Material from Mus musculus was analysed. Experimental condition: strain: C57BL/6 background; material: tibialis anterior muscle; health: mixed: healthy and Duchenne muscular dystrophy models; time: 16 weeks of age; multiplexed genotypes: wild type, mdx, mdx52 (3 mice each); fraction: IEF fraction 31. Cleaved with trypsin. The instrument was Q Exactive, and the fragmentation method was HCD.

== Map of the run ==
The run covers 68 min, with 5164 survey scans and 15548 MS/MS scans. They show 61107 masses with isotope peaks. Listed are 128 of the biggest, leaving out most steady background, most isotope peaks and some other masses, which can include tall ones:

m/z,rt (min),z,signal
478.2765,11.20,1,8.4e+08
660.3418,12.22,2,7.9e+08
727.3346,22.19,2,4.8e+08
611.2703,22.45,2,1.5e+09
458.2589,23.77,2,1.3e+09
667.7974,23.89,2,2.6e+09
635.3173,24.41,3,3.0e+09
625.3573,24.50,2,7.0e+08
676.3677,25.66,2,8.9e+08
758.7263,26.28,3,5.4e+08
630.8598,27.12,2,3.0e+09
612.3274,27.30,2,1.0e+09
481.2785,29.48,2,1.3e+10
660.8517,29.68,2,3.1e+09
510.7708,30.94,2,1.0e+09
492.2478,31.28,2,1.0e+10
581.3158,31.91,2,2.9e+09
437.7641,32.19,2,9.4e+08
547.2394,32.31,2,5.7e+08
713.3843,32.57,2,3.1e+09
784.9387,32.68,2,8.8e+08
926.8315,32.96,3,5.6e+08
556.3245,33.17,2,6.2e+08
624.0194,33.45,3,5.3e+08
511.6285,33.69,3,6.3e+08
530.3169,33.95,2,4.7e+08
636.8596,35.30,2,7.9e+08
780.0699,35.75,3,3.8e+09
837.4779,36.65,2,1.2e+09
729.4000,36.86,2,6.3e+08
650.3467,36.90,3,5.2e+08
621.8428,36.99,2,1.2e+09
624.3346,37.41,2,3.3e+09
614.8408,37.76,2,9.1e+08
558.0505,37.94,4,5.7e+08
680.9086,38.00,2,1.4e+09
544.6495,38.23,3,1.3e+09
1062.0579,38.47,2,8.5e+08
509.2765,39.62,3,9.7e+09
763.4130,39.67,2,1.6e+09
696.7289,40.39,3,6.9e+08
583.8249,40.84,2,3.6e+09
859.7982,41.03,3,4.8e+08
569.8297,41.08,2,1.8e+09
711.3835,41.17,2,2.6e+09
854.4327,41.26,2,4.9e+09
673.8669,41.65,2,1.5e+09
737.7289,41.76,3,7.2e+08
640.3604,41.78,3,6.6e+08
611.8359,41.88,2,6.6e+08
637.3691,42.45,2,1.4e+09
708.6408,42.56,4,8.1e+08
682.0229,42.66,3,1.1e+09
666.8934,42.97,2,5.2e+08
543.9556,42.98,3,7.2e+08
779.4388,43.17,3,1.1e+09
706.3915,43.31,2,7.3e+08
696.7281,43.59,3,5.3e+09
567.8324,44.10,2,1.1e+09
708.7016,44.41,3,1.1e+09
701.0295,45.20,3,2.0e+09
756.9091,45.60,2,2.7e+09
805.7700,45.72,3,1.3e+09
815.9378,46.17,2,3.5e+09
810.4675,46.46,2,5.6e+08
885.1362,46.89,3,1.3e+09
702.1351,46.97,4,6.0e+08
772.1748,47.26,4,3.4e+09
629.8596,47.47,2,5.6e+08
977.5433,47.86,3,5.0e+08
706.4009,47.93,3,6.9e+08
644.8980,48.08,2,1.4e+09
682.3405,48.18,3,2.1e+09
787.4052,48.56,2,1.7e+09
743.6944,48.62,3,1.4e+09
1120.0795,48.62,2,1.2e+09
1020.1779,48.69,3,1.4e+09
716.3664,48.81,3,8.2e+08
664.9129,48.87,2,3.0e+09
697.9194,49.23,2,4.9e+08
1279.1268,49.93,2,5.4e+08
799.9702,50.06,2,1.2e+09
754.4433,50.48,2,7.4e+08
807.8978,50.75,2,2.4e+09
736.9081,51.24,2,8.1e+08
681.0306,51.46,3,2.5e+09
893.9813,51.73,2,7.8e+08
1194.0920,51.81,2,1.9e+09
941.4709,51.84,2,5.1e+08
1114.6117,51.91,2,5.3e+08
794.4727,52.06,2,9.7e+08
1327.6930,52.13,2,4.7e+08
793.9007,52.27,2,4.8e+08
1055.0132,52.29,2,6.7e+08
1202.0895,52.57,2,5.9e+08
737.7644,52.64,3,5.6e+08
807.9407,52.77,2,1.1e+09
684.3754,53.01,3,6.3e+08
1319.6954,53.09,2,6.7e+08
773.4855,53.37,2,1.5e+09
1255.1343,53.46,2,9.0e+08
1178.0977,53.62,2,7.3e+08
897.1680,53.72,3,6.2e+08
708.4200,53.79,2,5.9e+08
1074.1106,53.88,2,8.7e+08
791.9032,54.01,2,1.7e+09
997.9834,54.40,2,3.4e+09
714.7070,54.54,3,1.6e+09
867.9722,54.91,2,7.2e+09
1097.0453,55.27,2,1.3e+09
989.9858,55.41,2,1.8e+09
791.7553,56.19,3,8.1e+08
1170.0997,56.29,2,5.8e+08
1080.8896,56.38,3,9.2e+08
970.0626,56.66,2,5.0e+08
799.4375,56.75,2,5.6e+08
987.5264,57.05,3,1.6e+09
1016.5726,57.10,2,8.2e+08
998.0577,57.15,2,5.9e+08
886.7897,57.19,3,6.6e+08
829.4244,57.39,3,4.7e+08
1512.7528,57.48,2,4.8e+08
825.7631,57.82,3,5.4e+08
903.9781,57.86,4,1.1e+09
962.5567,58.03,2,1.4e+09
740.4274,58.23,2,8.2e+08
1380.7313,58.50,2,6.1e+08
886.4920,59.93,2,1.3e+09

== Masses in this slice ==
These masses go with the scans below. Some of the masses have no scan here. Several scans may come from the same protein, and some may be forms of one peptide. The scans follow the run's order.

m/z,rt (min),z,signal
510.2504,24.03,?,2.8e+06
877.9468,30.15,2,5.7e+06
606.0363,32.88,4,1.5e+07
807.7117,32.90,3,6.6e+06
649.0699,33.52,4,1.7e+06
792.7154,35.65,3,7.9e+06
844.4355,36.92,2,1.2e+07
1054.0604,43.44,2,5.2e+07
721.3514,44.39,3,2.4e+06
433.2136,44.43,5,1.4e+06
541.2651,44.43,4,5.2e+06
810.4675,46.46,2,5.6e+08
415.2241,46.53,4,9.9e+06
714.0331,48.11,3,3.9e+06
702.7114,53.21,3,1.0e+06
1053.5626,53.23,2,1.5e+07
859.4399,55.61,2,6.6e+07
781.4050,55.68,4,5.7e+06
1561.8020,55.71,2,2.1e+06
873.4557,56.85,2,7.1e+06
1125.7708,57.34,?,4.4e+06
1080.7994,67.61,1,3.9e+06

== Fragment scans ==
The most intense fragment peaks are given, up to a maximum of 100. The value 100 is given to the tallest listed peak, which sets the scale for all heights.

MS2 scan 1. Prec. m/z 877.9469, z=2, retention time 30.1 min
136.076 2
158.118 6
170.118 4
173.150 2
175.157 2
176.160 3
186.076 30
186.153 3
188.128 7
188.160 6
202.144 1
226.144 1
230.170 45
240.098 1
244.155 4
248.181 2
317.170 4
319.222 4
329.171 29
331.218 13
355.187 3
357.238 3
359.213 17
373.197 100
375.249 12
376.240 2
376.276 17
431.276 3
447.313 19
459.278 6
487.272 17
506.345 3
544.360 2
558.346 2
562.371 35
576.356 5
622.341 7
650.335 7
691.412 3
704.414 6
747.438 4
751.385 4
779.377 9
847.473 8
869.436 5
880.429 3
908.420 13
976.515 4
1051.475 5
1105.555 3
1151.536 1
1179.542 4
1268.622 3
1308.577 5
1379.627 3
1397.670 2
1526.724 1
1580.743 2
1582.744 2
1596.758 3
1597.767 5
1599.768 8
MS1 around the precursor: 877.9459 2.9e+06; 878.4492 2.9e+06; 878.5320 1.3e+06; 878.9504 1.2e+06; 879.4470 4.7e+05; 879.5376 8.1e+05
Interpreted peaks:
376.276 y1+ +K(tmt)
447.313 y2+ +A
576.356 y3+ +E
704.414 y4+ +Q
847.473 y5+ +E(me)
976.515 y6+ +E
1105.555 y7+ +E
1268.622 y8+ +Y
359.213 b1+ +(tmt)-E
487.272 b2+ +Q
650.335 b3+ +Y
779.377 b4+ +E
908.420 b5+ +E
1051.475 b6+ +E(me)
1179.542 b7+ +Q
1308.577 b8+ +E
1379.627 b9+ +A
558.346 y3-H2O+
331.218 a1+
459.278 a2+
622.341 a3+
751.385 a4+
880.429 a5+
1151.536 a7+
869.436 precursor-NH3++
136.076 immonium Y
230.170 intact tag
Rank 1: (tmt)-EQYEEE(me)QEAK(tmt)
Chance of being right: 90%
Alternatives: nothing close

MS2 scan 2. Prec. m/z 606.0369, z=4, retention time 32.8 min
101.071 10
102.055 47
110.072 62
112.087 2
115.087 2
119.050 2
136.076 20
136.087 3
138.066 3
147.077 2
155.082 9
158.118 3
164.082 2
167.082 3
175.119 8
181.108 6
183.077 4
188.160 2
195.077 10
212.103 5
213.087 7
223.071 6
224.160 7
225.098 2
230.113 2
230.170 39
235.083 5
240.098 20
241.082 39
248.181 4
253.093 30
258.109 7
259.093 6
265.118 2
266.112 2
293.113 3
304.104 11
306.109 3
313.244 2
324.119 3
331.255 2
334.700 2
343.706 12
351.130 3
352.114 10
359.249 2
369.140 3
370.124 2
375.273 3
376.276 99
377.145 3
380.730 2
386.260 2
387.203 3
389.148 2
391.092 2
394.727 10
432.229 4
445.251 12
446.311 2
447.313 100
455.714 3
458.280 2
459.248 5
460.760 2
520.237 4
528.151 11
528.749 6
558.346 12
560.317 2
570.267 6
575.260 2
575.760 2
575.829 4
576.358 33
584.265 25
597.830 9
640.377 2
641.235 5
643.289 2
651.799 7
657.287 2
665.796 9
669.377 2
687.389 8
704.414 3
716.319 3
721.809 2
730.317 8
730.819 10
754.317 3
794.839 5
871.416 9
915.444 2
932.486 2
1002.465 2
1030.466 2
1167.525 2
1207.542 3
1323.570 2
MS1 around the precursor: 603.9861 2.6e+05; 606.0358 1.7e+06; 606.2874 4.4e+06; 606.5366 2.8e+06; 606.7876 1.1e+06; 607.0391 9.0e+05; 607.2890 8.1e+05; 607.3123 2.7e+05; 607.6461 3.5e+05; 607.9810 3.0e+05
Against scan 1, this peptide measures about 666.24 Da heavier. Shared peaks include scan 1's y1+, y2+, y3+ and y4+.
Interpreted peaks:
376.276 y1+ +K(tmt)
447.313 y2+ +A
224.160 y2++
576.358 y3+ +E
704.414 y4+ +Q
253.093 b2+ +HD
528.151 b4+ +C(cam)D
641.235 b5+ +L
754.317 b6+ +L
455.714 b7++ +R
520.237 b8++ +E
1167.525 b9+ +Q
584.265 b9++
665.796 b10++ +Y
730.317 b11++ +E
794.839 b12++ +E
359.249 y1-NH3+
558.346 y3-H2O+
687.389 y4-NH3+
343.706 y4-H2O++
235.083 b2-H2O+
575.260 b9-H2O++
657.287 b10-NH3++
721.809 b11-NH3++
225.098 a2+
230.113 internal EQ-CO
240.098 internal EQ-H2O
241.082 internal EE-H2O
258.109 internal EQ
259.093 internal EE
265.118 internal YE-CO
293.113 internal YE
389.148 internal C(cam)DL
391.092 internal DC(cam)D
101.071 immonium Q
102.055 immonium E
110.072 immonium H
112.087 immonium R-NH3
136.076 immonium Y
230.170 intact tag
575.760 b9-H2O++ M+1
730.819 b11++ M+1
Rank 1: HDC(cam)DLLREQYEEEQEAK(tmt)
Chance of being right: 99%
Alternatives: nothing close

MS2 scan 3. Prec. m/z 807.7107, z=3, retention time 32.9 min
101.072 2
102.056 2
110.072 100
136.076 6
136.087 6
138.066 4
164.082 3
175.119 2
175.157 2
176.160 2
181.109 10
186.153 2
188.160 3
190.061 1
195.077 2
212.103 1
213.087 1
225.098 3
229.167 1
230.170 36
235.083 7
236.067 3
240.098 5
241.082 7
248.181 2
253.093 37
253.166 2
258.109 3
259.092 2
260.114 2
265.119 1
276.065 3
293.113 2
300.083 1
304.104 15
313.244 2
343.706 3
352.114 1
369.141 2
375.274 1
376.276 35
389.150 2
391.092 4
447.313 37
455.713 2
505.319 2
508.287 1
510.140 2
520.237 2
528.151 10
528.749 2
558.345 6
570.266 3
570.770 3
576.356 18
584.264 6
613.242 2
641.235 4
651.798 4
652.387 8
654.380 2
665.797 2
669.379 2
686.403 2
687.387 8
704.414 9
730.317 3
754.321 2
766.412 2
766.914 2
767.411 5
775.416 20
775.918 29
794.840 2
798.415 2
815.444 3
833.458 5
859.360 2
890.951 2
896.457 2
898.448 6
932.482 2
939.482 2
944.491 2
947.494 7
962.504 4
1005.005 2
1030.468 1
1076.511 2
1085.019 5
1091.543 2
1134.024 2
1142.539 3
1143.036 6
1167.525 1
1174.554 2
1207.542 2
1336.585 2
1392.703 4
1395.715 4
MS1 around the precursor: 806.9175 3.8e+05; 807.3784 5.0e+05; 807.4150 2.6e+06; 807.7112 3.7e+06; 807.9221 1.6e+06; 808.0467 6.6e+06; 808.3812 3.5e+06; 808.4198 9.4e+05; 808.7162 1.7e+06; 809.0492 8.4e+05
Same neutral mass as scan 2, in a different charge state and at about the same time. The peaks in common include scan 2's b9++, b10++, b11++, b12++, y1+, y2+, y3+ and y4+.
Interpreted peaks:
376.276 y1+ +K(tmt)
447.313 y2+ +A
576.356 y3+ +E
704.414 y4+ +Q
833.458 y5+ +E
962.504 y6+ +E
1091.543 y7+ +E
890.951 y12++
947.494 y13++ +L
1005.005 y14++ +D
1085.019 y15++ +C(cam)
1142.539 y16++ +D
253.093 b2+ +HD
528.151 b4+ +C(cam)D
641.235 b5+ +L
754.321 b6+ +L
455.713 b7++ +R
520.237 b8++ +E
1167.525 b9+ +Q
584.264 b9++
665.797 b10++ +Y
730.317 b11++ +E
794.840 b12++ +E
859.360 b13++ +E
558.345 y3-H2O+
686.403 y4-H2O+
687.387 y4-NH3+
343.706 y4-H2O++
815.444 y5-H2O+
944.491 y6-H2O+
1076.511 y15-NH3++
1134.024 y16-NH3++
235.083 b2-H2O+
510.140 b4-H2O+
225.098 a2+
613.242 a5+
240.098 internal EQ-H2O
241.082 internal EE-H2O
258.109 internal EQ
259.092 internal EE
265.119 internal YE-CO
276.065 internal DC(cam)
293.113 internal YE
389.150 internal C(cam)DL
391.092 internal DC(cam)D
101.072 immonium Q
102.056 immonium E
110.072 immonium H
136.076 immonium Y
230.170 intact tag
1143.036 y16++ M+1
Rank 1: HDC(cam)DLLREQYEEEQEAK(tmt)
Chance of being right: 99%
Alternatives: nothing close

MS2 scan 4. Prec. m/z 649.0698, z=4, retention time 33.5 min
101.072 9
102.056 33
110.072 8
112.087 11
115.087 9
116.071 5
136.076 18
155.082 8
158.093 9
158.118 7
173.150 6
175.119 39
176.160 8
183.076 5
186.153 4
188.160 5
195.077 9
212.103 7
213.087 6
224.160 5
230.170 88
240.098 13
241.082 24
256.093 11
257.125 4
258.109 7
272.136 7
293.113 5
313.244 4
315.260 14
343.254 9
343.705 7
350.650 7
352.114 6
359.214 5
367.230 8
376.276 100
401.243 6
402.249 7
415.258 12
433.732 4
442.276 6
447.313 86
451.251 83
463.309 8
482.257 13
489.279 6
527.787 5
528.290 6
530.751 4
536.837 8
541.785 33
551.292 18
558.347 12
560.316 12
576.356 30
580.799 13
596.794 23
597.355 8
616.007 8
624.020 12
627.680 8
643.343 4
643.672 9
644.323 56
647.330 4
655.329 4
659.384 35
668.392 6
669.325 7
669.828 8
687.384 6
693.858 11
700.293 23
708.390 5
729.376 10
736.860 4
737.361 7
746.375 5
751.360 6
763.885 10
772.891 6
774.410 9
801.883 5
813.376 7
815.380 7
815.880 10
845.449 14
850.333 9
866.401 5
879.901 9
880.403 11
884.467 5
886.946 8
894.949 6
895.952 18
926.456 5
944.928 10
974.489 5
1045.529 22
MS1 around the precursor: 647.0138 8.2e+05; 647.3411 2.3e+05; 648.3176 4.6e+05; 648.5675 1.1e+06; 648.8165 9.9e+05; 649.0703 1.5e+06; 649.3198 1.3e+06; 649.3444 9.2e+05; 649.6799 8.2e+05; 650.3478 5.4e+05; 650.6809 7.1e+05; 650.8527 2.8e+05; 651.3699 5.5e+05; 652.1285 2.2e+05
Relative to scan 2, the neutral mass is about 172.13 Da heavier. Shared peaks include that scan's y1+, y2+, y2++ and y3+. Moved by the same mass, divided by the ion's charge: that scan's b4+ to 700.293, b5+ to 813.376, b6+ to 926.456, b7++ to 541.785.
Interpreted peaks:
376.276 y1+ +K(tmt)
447.313 y2+ +A
224.160 y2++
576.356 y3+ +E
367.230 b1+ +(tmt)-H
482.257 b2+ +D
700.293 b4+ +CD
350.650 b4++
813.376 b5+ +L
926.456 b6+ +L
541.785 b7++ +R
558.347 y3-H2O+
687.384 y4-NH3+
343.705 y4-H2O++
101.072 immonium Q
102.056 immonium E
110.072 immonium H
112.087 immonium R-NH3
136.076 immonium Y
230.170 intact tag
Rank 1: (tmt)-HDCDLLREQYEEEQEAK(tmt)
Chance of being right: 99%
Alternatives: nothing close

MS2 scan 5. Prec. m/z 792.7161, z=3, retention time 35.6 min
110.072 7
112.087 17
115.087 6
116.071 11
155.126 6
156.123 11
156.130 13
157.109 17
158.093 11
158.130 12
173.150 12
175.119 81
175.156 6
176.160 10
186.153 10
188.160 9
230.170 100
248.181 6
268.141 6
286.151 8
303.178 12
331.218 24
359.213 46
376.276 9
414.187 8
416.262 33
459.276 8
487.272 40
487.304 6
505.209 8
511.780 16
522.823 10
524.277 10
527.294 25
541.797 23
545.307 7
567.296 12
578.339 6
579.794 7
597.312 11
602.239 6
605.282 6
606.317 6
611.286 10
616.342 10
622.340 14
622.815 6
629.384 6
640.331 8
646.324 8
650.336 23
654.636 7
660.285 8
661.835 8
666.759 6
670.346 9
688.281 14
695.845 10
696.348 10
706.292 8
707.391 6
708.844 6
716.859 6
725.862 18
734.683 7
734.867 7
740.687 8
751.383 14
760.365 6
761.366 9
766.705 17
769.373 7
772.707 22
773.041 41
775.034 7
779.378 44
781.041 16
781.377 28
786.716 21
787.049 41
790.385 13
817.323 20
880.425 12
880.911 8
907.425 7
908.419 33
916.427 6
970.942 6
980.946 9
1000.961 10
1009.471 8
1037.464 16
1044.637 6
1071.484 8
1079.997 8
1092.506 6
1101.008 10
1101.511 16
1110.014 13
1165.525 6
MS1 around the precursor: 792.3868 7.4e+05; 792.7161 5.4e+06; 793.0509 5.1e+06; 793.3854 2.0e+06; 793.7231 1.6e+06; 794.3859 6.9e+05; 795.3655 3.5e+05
Relative to scan 1, this peptide measures about 621.25 Da heavier. The peaks in common include scan 1's b1+, b2+, b3+, b4+ and b5+.
Interpreted peaks:
175.119 y1+ +R
303.178 y2+ +Q
416.262 y3+ +L
545.307 y4+ +E
616.342 y5+ +A
487.304 y6++ +K(tmt)
1044.637 y7+ +A
522.823 y7++
606.317 y8++ +E(ca)
670.346 y9++ +Q
734.867 y10++ +E
1009.471 y14++
359.213 b1+ +(tmt)-E
487.272 b2+ +Q
650.336 b3+ +Y
779.378 b4+ +E
908.419 b5+ +E
1037.464 b6+ +E
1165.525 b7+ +Q
880.911 b10++ +E(ca)AK(tmt)
916.427 b11++ +A
980.946 b12++ +E
1101.511 b14++ +LQ
157.109 y1-H2O+
158.093 y1-NH3+
286.151 y2-NH3+
527.294 y4-H2O+
597.312 y8-H2O++
661.835 y9-NH3++
725.862 y10-H2O++
790.385 y11-H2O++
1000.961 y14-NH3++
761.366 b4-H2O+
907.425 b11-H2O++
1092.506 b14-H2O++
331.218 a1+
459.276 a2+
622.340 a3+
751.383 a4+
880.425 a5+
786.716 precursor-H2O+++
787.049 precursor-NH3+++
629.384 internal AK(tmt)AE
112.087 immonium R-NH3
230.170 intact tag
Rank 1: (tmt)-EQYEEEQEAK(tmt)AELQR with a calcium ion in place of two protons (+37.947 Da) (unlocalised)
Chance of being right: 90%
Alternatives: nothing close

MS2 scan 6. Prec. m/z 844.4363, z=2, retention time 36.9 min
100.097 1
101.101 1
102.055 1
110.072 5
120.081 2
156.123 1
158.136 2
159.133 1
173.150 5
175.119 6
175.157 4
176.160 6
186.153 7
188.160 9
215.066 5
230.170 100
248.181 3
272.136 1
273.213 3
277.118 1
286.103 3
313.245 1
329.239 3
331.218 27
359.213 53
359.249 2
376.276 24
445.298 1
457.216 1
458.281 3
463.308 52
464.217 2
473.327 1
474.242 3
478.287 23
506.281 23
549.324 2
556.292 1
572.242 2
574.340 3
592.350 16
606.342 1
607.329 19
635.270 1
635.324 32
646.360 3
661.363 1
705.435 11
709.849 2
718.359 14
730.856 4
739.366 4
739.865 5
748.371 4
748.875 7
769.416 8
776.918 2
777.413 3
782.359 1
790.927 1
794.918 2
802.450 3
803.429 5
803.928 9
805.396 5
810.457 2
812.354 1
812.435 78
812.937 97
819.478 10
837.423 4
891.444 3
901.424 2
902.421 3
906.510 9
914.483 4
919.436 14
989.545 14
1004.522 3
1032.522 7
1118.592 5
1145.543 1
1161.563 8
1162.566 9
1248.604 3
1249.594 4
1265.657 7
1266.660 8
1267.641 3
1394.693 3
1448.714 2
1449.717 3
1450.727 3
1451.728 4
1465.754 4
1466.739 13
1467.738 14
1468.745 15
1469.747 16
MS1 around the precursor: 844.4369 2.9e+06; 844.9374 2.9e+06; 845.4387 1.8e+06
Interpreted peaks:
376.276 y1+ +K(tmt)
463.308 y2+ +S
592.350 y3+ +Q(deam)
705.435 y4+ +L
819.478 y5+ +N
906.510 y6+ +S
359.213 b1+ +(tmt)-E
506.281 b2+ +F
635.324 b3+ +E
782.359 b4+ +M(ox)
359.249 y1-NH3+
445.298 y2-H2O+
574.340 y3-H2O+
802.450 y5-NH3+
989.545 y7-CH4SO+
1118.592 y8-CH4SO+
1265.657 y9-CH4SO+
718.359 b4-CH4SO+
805.396 b5-CH4SO+
919.436 b6-CH4SO+
1032.522 b7-CH4SO+
1161.563 b8-CH4SO+
331.218 a1+
478.287 a2+
607.329 a3+
812.435 precursor-CH4SO++
102.055 immonium E
120.081 immonium F
230.170 intact tag
812.937 precursor-CH4SO++ M+1
1162.566 b8-CH4SO+ M+1
1266.660 y9-CH4SO+ M+1
Rank 1: (tmt)-EFEM(ox)SNLQ(deam)SK(tmt)
Chance of being right: 99%
Alternatives: nothing close

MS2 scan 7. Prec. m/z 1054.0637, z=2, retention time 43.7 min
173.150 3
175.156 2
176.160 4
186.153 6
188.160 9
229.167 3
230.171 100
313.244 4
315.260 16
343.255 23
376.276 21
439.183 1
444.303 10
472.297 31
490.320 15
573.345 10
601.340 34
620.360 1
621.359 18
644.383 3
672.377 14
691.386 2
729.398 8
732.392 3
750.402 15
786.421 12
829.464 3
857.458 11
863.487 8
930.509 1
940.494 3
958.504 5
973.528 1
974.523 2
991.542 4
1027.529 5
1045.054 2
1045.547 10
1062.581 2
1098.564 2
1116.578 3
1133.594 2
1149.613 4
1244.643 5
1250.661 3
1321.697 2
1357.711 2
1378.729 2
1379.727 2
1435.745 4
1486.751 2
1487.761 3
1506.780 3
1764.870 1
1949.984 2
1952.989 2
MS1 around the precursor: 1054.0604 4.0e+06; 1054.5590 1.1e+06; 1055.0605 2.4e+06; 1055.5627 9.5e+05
Interpreted peaks:
376.276 y1+ +K(tmt)
490.320 y2+ +N
621.359 y3+ +M
750.402 y4+ +E
863.487 y5+ +I
991.542 y6+ +Q
1062.581 y7+ +A
1149.613 y8+ +S
1250.661 y9+ +T
1321.697 y10+ +A
1378.729 y11+ +G
1435.745 y12+ +G
1506.780 y13+ +A
1764.870 y15+ +EE
343.255 b1+ +(tmt)-L
472.297 b2+ +E
601.340 b3+ +E
672.377 b4+ +A
729.398 b5+ +G
786.421 b6+ +G
857.458 b7+ +A
958.504 b8+ +T
1045.547 b9+ +S
1116.578 b10+ +A
1244.643 b11+ +Q
1357.711 b12+ +I
1486.751 b13+ +E
732.392 y4-H2O+
973.528 y6-H2O+
974.523 y6-NH3+
940.494 b8-H2O+
1027.529 b9-H2O+
1098.564 b10-H2O+
315.260 a1+
444.303 a2+
573.345 a3+
644.383 a4+
829.464 a7+
930.509 a8+
1045.054 precursor-H2O++
230.171 intact tag
1379.727 y11+ M+1
1487.761 b13+ M+1
Rank 1: (tmt)-LEEAGGATSAQIEMNK(tmt)
Chance of being right: 99%
Alternatives: nothing close

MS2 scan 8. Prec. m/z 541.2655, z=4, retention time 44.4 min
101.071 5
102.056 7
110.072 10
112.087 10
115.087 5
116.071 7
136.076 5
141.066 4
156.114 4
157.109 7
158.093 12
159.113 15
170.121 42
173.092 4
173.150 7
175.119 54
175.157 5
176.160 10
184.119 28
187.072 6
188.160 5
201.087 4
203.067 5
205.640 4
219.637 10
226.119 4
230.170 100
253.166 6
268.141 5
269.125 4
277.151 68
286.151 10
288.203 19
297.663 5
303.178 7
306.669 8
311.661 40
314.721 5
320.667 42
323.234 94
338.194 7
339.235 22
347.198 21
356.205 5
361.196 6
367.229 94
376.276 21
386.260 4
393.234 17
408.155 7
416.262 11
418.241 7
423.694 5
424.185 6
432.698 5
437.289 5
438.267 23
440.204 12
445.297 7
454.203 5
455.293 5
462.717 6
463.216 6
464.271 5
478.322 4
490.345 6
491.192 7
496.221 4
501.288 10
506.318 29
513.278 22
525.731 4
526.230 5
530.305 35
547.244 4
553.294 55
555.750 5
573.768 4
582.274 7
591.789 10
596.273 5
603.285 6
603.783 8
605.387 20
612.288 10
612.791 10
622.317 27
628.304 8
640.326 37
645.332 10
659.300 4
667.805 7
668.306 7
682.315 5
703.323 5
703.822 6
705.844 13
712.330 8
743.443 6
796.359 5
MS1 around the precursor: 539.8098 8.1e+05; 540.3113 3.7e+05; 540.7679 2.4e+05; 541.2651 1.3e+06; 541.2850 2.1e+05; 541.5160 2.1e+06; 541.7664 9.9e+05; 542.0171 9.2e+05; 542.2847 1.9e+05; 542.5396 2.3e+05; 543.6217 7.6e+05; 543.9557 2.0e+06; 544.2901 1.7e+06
Interpreted peaks: no assignments
Rank 1: no confident match

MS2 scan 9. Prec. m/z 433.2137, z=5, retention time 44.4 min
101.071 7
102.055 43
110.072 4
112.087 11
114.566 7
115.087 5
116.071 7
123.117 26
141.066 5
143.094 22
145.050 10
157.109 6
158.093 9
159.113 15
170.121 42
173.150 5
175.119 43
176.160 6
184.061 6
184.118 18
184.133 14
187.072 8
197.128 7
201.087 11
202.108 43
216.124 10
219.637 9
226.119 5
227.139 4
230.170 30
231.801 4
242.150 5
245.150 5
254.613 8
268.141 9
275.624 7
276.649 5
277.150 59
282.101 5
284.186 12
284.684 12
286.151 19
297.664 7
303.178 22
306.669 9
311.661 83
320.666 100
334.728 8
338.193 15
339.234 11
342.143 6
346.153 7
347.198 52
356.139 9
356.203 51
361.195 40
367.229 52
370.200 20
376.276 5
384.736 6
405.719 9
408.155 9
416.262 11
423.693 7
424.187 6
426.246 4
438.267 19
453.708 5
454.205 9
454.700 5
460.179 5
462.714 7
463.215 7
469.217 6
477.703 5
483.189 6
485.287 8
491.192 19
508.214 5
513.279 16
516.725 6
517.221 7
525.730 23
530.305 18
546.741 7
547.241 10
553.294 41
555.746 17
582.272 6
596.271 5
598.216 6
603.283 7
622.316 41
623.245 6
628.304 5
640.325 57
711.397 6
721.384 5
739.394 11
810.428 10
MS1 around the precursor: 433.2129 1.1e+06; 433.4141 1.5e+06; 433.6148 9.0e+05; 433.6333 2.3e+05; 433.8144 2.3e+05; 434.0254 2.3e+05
Interpreted peaks:
175.119 y1+ +R
303.178 y2+ +Q
416.262 y3+ +L
530.305 y4+ +N
342.143 y5++ +D(ca)
462.714 y7++ +QI
555.746 y9++ +GE
367.229 b1+ +(tmt)-H
184.118 b1++
438.267 b2+ +A
219.637 b2++
553.294 b3+ +D
277.150 b3++
640.325 b4+ +S
320.666 b4++
739.394 b5+ +V
370.200 b5++
810.428 b6+ +A
405.719 b6++
157.109 y1-H2O+
158.093 y1-NH3+
286.151 y2-NH3+
513.279 y4-NH3+
453.708 y7-H2O++
454.205 y7-NH3++
546.741 y9-H2O++
603.283 y10-H2O++
622.316 b4-H2O+
311.661 b4-H2O++
721.384 b5-H2O+
361.195 b5-H2O++
339.234 a1+
711.397 a5+
187.072 internal AD
201.087 internal AE
242.150 internal QI
101.071 immonium Q
102.055 immonium E
110.072 immonium H
112.087 immonium R-NH3
230.170 intact tag
463.215 y7++ M+1
547.241 y9-H2O++ M+1
Rank 1: (tmt)-HADSVAELGEQIDNLQR plus a calcium ion in place of two protons (+37.947 Da), site not determined
Chance of being right: 90%
Alternatives: nothing close

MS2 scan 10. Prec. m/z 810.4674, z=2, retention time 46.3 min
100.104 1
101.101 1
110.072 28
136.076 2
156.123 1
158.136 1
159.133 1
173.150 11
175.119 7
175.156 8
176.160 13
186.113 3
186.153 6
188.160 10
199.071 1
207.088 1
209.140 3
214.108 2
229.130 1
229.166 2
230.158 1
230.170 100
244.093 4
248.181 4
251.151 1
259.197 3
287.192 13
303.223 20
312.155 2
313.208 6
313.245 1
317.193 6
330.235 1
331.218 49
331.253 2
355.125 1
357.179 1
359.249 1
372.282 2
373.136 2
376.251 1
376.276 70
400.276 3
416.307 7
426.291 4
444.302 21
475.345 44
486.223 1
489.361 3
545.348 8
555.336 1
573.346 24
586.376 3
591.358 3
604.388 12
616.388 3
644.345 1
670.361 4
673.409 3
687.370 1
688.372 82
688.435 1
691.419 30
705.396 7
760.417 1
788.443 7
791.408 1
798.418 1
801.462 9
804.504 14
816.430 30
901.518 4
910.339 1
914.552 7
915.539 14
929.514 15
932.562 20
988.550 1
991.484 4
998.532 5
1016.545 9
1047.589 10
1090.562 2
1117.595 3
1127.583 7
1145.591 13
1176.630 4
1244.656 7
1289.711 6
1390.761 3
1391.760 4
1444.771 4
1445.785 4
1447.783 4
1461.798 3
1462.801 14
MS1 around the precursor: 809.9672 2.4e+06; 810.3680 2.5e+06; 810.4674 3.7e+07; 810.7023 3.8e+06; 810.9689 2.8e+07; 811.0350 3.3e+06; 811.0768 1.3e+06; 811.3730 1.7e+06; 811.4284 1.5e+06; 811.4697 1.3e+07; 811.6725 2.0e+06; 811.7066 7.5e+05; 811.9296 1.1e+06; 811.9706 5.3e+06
Interpreted peaks:
376.276 y1+ +K(tmt)
475.345 y2+ +V
604.388 y3+ +E
691.419 y4+ +S
804.504 y5+ +L
932.562 y6+ +Q
1047.589 y7+ +D
1176.630 y8+ +E
1289.711 y9+ +L
331.218 b1+ +(tmt)-T
444.302 b2+ +L
573.346 b3+ +E
688.372 b4+ +D
816.430 b5+ +Q
929.514 b6+ +L
1016.545 b7+ +S
1145.591 b8+ +E
1244.656 b9+ +V
359.249 y1-NH3+
586.376 y3-H2O+
673.409 y4-H2O+
914.552 y6-H2O+
915.539 y6-NH3+
426.291 b2-H2O+
555.336 b3-H2O+
670.361 b4-H2O+
798.418 b5-H2O+
998.532 b7-H2O+
1127.583 b8-H2O+
303.223 a1+
416.307 a2+
545.348 a3+
901.518 a6+
988.550 a7+
1117.595 a8+
801.462 precursor-H2O++
244.093 internal DQ
355.125 internal EDQ-H2O
357.179 internal DQL
373.136 internal EDQ
486.223 internal LEDQ
230.170 intact tag
Rank 1: (tmt)-TLEDQLSEVK(tmt)
Chance of being right: 99%
Alternatives: nothing close

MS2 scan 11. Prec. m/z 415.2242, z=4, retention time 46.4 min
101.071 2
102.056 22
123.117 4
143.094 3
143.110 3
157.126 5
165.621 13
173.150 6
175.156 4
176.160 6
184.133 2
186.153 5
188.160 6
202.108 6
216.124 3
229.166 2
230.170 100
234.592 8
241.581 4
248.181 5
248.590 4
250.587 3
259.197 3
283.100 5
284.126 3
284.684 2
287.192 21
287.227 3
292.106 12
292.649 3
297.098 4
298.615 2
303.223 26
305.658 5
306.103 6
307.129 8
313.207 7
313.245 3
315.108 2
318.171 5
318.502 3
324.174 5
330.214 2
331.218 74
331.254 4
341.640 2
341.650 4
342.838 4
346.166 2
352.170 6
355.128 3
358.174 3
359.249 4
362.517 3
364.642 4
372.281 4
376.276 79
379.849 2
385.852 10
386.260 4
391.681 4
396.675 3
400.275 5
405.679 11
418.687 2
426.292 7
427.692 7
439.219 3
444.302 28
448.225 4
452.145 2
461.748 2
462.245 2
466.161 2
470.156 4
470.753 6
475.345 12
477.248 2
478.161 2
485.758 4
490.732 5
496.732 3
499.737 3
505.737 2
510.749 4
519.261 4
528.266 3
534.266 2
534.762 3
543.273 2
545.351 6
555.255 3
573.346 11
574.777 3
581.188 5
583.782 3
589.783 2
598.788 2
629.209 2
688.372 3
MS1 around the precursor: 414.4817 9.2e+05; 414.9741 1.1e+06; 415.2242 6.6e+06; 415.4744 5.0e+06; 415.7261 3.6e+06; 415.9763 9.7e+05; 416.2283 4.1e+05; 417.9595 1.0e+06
Relative to scan 10, the neutral mass is about 37.95 Da heavier. Shared peaks include that scan's b1+, b2+, b3+, b4+, y1+ and y2+.
Interpreted peaks:
376.276 y1+ +K(tmt)
475.345 y2+ +V
485.758 y6++
543.273 y7++ +D
331.218 b1+ +(tmt)-T
444.302 b2+ +L
573.346 b3+ +E
688.372 b4+ +D
359.249 y1-NH3+
477.248 y6-NH3++
534.266 y7-H2O++
534.762 y7-NH3++
598.788 y8-H2O++
426.292 b2-H2O+
303.223 a1+
545.351 a3+
101.071 immonium Q
102.056 immonium E
230.170 intact tag
Rank 1: (tmt)-TLEDQLSEVK(tmt) and a calcium ion in place of two protons (+37.947 Da), position not fixed by the fragments
Chance of being right: 90%
Alternatives: nothing close

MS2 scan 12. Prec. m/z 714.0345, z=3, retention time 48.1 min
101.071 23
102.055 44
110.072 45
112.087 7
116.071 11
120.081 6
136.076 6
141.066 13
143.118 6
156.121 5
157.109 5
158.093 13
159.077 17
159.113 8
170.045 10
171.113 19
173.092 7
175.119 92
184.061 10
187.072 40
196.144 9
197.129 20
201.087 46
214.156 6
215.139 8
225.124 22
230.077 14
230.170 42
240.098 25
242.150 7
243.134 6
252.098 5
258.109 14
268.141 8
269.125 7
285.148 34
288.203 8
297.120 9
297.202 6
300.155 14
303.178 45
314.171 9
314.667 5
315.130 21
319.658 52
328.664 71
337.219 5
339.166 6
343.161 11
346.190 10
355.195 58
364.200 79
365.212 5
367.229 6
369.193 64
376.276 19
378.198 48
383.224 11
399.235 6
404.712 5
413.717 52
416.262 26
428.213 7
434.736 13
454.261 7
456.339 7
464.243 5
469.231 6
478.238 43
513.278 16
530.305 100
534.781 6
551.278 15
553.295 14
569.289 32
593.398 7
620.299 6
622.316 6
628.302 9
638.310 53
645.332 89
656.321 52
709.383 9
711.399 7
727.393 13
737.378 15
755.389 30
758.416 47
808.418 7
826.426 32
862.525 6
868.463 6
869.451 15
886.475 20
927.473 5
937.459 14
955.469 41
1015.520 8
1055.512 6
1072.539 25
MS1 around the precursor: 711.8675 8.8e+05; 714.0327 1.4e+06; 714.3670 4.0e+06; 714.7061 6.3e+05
Compared with scan 9, this peptide measures about 21.95 Da lighter. Shared peaks include that scan's y1+, y2+, y3+ and y4+.
Interpreted peaks:
175.119 y1+ +R
303.178 y2+ +Q
416.262 y3+ +L
530.305 y4+ +N
645.332 y5+ +D
758.416 y6+ +I
886.475 y7+ +Q
1015.520 y8+ +E
1072.539 y9+ +G
383.224 b1+ +(tmt)-H(ox)
454.261 b2+ +A
569.289 b3+ +D
285.148 b3++
656.321 b4+ +S
328.664 b4++
755.389 b5+ +V
378.198 b5++
826.426 b6+ +A
413.717 b6++
955.469 b7+ +E
478.238 b7++
534.781 b8++ +L
157.109 y1-H2O+
158.093 y1-NH3+
399.235 y3-NH3+
513.278 y4-NH3+
628.302 y5-NH3+
868.463 y7-H2O+
869.451 y7-NH3+
434.736 y7-H2O++
1055.512 y9-NH3+
551.278 b3-H2O+
638.310 b4-H2O+
319.658 b4-H2O++
737.378 b5-H2O+
369.193 b5-H2O++
808.418 b6-H2O+
404.712 b6-H2O++
937.459 b7-H2O+
469.231 b7-H2O++
727.393 a5+
927.473 a7+
143.118 internal VA-CO
159.077 internal AD-CO
171.113 internal VA
173.092 internal AE-CO
187.072 internal AD
201.087 internal AE
214.156 internal QI-CO
215.139 internal EL-CO
225.124 internal EL-H2O
230.077 internal DN
240.098 internal EQ-H2O
242.150 internal QI
243.134 internal EL
258.109 internal EQ
297.120 internal GEQ-H2O
300.155 internal VAE
314.171 internal AEL
315.130 internal GEQ
343.161 internal IDN
428.213 internal LGEQ
101.071 immonium Q
102.055 immonium E
110.072 immonium H
112.087 immonium R-NH3
230.170 intact tag
Rank 1: (tmt)-H(ox)ADSVAELGEQIDNLQR
Chance of being right: 75%
Alternatives: nothing close

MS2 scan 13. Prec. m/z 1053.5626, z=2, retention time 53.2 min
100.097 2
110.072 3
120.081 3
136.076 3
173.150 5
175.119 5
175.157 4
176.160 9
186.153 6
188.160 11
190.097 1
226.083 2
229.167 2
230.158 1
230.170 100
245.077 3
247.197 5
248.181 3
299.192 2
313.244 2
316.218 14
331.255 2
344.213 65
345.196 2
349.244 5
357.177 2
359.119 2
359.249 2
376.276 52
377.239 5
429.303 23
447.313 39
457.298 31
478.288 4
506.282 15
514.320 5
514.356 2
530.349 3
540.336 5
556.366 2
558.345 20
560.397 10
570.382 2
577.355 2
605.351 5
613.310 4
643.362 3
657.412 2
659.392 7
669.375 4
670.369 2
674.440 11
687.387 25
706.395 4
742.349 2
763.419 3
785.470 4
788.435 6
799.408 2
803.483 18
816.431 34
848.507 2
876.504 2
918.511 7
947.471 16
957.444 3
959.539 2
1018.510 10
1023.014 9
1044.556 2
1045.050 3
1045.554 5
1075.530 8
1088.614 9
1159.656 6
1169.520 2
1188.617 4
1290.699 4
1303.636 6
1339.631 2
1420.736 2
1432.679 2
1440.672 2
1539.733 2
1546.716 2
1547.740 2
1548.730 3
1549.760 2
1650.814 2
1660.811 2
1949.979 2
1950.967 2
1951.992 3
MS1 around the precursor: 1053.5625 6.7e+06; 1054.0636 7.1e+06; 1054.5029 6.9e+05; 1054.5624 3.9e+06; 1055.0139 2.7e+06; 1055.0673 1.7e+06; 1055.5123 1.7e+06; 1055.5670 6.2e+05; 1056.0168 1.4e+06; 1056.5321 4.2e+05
Interpreted peaks:
376.276 y1+ +K(tmt)
447.313 y2+ +A
560.397 y3+ +I
674.440 y4+ +N
803.483 y5+ +E
918.511 y6+ +D
1088.614 y8+ +GL
1159.656 y9+ +A
1290.699 y10+ +M
344.213 b1+ +(tmt)-N
457.298 b2+ +L
558.345 b3+ +T
687.387 b4+ +E
816.431 b5+ +E
947.471 b6+ +M
1018.510 b7+ +A
1075.530 b8+ +G
1188.617 b9+ +L
1303.636 b10+ +D
1432.679 b11+ +E
1546.716 b12+ +N
359.249 y1-NH3+
657.412 y4-NH3+
785.470 y5-H2O+
540.336 b3-H2O+
669.375 b4-H2O+
799.408 b5-NH3+
316.218 a1+
429.303 a2+
530.349 a3+
659.392 a4+
788.435 a5+
1044.556 precursor-H2O++
1045.050 precursor-NH3++
245.077 internal DE
357.177 internal ENI
359.119 internal DEN
230.170 intact tag
1045.554 precursor-NH3++ M+1
Rank 1: (tmt)-NLTEEMAGLDENIAK(tmt)
Chance of being right: 99%
Alternatives: nothing close

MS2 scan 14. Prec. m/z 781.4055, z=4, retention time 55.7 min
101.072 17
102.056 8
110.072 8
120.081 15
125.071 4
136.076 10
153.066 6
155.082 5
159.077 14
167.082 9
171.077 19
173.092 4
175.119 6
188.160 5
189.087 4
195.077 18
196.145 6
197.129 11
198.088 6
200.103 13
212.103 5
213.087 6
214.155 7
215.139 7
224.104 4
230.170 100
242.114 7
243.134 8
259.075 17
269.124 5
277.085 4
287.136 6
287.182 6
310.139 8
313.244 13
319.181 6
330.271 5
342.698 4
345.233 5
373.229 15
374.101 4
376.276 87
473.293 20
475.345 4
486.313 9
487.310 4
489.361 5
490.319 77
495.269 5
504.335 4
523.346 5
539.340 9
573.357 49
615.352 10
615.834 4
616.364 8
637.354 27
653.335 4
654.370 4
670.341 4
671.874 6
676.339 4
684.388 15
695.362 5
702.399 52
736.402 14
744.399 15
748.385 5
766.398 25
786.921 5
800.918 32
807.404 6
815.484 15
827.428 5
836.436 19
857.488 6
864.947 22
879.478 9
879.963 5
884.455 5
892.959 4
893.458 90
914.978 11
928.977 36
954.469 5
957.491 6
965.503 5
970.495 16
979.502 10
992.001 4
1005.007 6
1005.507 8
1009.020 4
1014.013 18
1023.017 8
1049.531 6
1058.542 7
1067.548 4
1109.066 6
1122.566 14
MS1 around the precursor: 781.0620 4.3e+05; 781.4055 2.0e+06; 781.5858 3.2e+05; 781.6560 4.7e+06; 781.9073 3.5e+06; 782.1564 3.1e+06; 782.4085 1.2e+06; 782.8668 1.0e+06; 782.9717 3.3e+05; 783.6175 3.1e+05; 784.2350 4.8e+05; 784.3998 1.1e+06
Interpreted peaks:
376.276 y1+ +K(tmt)
490.319 y2+ +N
637.354 y3+ +M(ox)
319.181 y3++
766.398 y4+ +E
879.478 y5+ +I
373.229 b1+ +(tmt)-E(me)
486.313 b2+ +L
615.352 b3+ +E
744.399 b4+ +E
857.488 b5+ +I
671.874 b9++
736.402 b10++ +E
800.918 b11++ +E
836.436 b12++ +A
864.947 b13++ +G
893.458 b14++ +G
928.977 b15++ +A
979.502 b16++ +T
1023.017 b17++ +S
1058.542 b18++ +A
1122.566 b19++ +Q
473.293 y2-NH3+
573.357 y3-CH4SO+
287.182 y3-CH4SO++
702.399 y4-CH4SO+
748.385 y4-H2O+
815.484 y5-CH4SO+
495.269 y6-H2O++
827.428 b12-H2O++
884.455 b14-H2O++
970.495 b16-H2O++
1014.013 b17-H2O++
1049.531 b18-H2O++
345.233 a1+
155.082 internal AT-H2O
159.077 internal SA
171.077 internal TS-H2O
173.092 internal AT
189.087 internal TS
200.103 internal AQ
215.139 internal LE-CO
243.134 internal LE
259.075 internal EM(ox)-H2O
269.124 internal SAQ-H2O
277.085 internal EM(ox)
287.136 internal SAQ
101.072 immonium Q
102.056 immonium E
230.170 intact tag
Rank 1: (tmt)-E(me)LEEISERLEEAGGATSAQIEM(ox)NK(tmt)
Chance of being right: 90%
Alternatives: nothing close

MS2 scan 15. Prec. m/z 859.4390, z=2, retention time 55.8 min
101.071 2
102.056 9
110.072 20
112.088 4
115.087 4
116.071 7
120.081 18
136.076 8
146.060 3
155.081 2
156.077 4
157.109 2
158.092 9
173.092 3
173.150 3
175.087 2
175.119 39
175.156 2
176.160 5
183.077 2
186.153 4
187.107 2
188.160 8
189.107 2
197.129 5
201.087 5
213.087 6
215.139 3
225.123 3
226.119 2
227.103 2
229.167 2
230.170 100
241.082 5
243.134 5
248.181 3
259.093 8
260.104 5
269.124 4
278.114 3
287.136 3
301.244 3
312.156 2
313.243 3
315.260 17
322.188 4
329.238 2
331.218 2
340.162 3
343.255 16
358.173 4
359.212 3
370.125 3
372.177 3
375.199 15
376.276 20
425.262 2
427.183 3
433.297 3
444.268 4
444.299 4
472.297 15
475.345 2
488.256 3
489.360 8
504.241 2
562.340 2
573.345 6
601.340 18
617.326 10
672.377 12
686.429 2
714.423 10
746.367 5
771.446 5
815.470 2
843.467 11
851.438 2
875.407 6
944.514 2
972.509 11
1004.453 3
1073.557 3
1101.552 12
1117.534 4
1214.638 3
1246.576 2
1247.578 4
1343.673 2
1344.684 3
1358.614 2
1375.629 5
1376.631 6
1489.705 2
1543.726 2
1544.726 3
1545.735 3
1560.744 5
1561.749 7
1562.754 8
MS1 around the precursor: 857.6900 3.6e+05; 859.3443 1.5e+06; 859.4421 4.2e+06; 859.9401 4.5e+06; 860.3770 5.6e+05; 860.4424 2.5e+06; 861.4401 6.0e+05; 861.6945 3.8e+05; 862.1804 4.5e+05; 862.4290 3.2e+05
Interpreted peaks:
175.119 y1+ +R
375.199 y3+ +AE
504.241 y4+ +E
617.326 y5+ +I
746.367 y6+ +E
875.407 y7+ +E
1004.453 y8+ +E
1117.534 y9+ +L
1246.576 y10+ +E
1375.629 y11+ +E
343.255 b1+ +(tmt)-I
472.297 b2+ +E
601.340 b3+ +E
714.423 b4+ +L
843.467 b5+ +E
972.509 b6+ +E
1101.552 b7+ +E
1214.638 b8+ +I
1343.673 b9+ +E
157.109 y1-H2O+
158.092 y1-NH3+
287.136 y2-NH3+
358.173 y3-NH3+
315.260 a1+
444.299 a2+
573.345 a3+
686.429 a4+
815.470 a5+
944.514 a6+
1073.557 a7+
372.177 internal EEL
102.056 immonium E
112.088 immonium R-NH3
230.170 intact tag
1344.684 b9+ M+1
1376.631 y11+ M+1
Rank 1: (tmt)-IEELEEEIEAER
Chance of being right: 50%
Alternatives: (tmt)-IEELEEELEAER (confidence 50%)

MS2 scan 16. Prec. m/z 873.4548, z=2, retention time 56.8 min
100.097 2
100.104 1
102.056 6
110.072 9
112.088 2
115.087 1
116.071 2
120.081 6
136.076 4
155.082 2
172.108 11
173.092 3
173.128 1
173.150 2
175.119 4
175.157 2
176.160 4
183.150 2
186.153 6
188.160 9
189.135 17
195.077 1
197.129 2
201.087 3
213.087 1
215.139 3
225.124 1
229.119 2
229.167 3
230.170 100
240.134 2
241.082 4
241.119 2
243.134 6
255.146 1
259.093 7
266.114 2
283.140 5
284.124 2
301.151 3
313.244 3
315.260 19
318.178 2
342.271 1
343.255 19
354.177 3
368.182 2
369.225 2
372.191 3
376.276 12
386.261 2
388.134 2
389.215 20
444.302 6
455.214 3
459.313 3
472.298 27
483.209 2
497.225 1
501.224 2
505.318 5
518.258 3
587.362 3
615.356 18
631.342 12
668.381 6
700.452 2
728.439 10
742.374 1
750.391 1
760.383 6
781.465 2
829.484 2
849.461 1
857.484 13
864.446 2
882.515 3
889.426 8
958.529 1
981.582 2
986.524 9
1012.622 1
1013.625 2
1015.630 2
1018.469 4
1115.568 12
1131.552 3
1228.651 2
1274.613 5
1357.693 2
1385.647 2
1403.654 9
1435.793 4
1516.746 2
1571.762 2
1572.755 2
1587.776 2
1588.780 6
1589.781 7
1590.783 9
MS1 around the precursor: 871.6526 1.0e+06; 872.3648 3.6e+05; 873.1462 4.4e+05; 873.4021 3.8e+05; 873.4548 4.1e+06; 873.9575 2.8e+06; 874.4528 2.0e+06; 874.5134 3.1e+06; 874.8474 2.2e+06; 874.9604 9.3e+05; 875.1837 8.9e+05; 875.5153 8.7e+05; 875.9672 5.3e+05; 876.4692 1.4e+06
Interpreted peaks:
175.119 y1+ +R
318.178 y2+ +E(me)
389.215 y3+ +A
518.258 y4+ +E
631.342 y5+ +I
760.383 y6+ +E
889.426 y7+ +E
1018.469 y8+ +E
1131.552 y9+ +L
1274.613 y10+ +E(me)
1403.654 y11+ +E
343.255 b1+ +(tmt)-I
472.298 b2+ +E
615.356 b3+ +E(me)
728.439 b4+ +L
857.484 b5+ +E
986.524 b6+ +E
1115.568 b7+ +E
1228.651 b8+ +I
1357.693 b9+ +E
301.151 y2-NH3+
372.191 y3-NH3+
742.374 y6-H2O+
1385.647 y11-H2O+
315.260 a1+
444.302 a2+
587.362 a3+
829.484 a5+
958.529 a6+
864.446 precursor-H2O++
173.092 internal EA-CO
201.087 internal EA
215.139 internal LE-CO
225.124 internal LE-H2O
241.082 internal EE-H2O
243.134 internal LE
259.093 internal EE
388.134 internal EEE
102.056 immonium E
112.088 immonium R-NH3
230.170 intact tag
Rank 1: (tmt)-IEE(me)LEEEIEAE(me)R
Chance of being right: 35%
Alternatives: (tmt)-IEE(me)LEEELEAE(me)R (confidence 35%); (tmt)-IEE(me)LEEEIEAER(me) (confidence 15%)

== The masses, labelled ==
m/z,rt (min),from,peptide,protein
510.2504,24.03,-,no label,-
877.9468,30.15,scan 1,(tmt)-EQYEEE(me)QEAK(tmt),Myh4 (or a close relative)
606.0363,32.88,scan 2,HDC(cam)DLLREQYEEEQEAK(tmt),Myh4 (or a close relative)
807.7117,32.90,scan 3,HDC(cam)DLLREQYEEEQEAK(tmt),Myh4 (or a close relative)
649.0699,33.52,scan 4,(tmt)-HDCDLLREQYEEEQEAK(tmt),Myh4 (or a close relative)
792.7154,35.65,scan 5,"(tmt)-EQYEEEQEAK(tmt)AELQR plus a calcium ion in place of two protons (+37.947 Da), site not determined",Myh4 (or a close relative)
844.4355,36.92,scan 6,(tmt)-EFEM(ox)SNLQ(deam)SK(tmt),Myh4 (or a close relative)
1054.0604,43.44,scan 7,(tmt)-LEEAGGATSAQIEMNK(tmt),Myh4 (or a close relative)
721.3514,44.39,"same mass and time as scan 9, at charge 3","(tmt)-HADSVAELGEQIDNLQR, carrying a calcium ion in place of two protons (+37.947 Da) at an undetermined site",Myh4 (or a close relative)
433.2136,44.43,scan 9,(tmt)-HADSVAELGEQIDNLQR with a calcium ion in place of two protons (+37.947 Da); the site is not settled,Myh4 (or a close relative)
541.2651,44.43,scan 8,no label,-
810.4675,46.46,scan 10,(tmt)-TLEDQLSEVK(tmt),Myh4
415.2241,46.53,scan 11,(tmt)-TLEDQLSEVK(tmt) with a calcium ion in place of two protons (+37.947 Da); the site is not settled,Myh4
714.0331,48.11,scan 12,(tmt)-H(ox)ADSVAELGEQIDNLQR (uncertain),"Myh4 (or a close relative), if the peptide is right"
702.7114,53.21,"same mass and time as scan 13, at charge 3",(tmt)-NLTEEMAGLDENIAK(tmt),Myh4 (or a close relative)
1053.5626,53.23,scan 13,(tmt)-NLTEEMAGLDENIAK(tmt),Myh4 (or a close relative)
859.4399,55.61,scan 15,(tmt)-IEELEEEIEAER (I or L uncertain),Myh4 (or a close relative)
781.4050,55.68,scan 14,(tmt)-E(me)LEEISERLEEAGGATSAQIEM(ox)NK(tmt),Myh4 (or a close relative)
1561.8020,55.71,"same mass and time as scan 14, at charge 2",(tmt)-E(me)LEEISERLEEAGGATSAQIEM(ox)NK(tmt),Myh4 (or a close relative)
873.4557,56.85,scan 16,(tmt)-IEE(me)LEEEIEAE(me)R (site uncertain),Myh4 (or a close relative)
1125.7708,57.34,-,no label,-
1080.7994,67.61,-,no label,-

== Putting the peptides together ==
- Scans 1, 2, 3, 4, 5, 6, 7, 9, 10, 11, 13, 14, 15 and 16: 10 peptides of Myosin-4 (Myh4, Q5SX39). These scans cover residues 981-995, 1088-1097, 1119-1130, 1146-1169, 1200-1216, 1255-1264 and 1342-1363 of its 1939 residues. 9 of the peptides could also come from a close relative. Scan 12 may belong here too.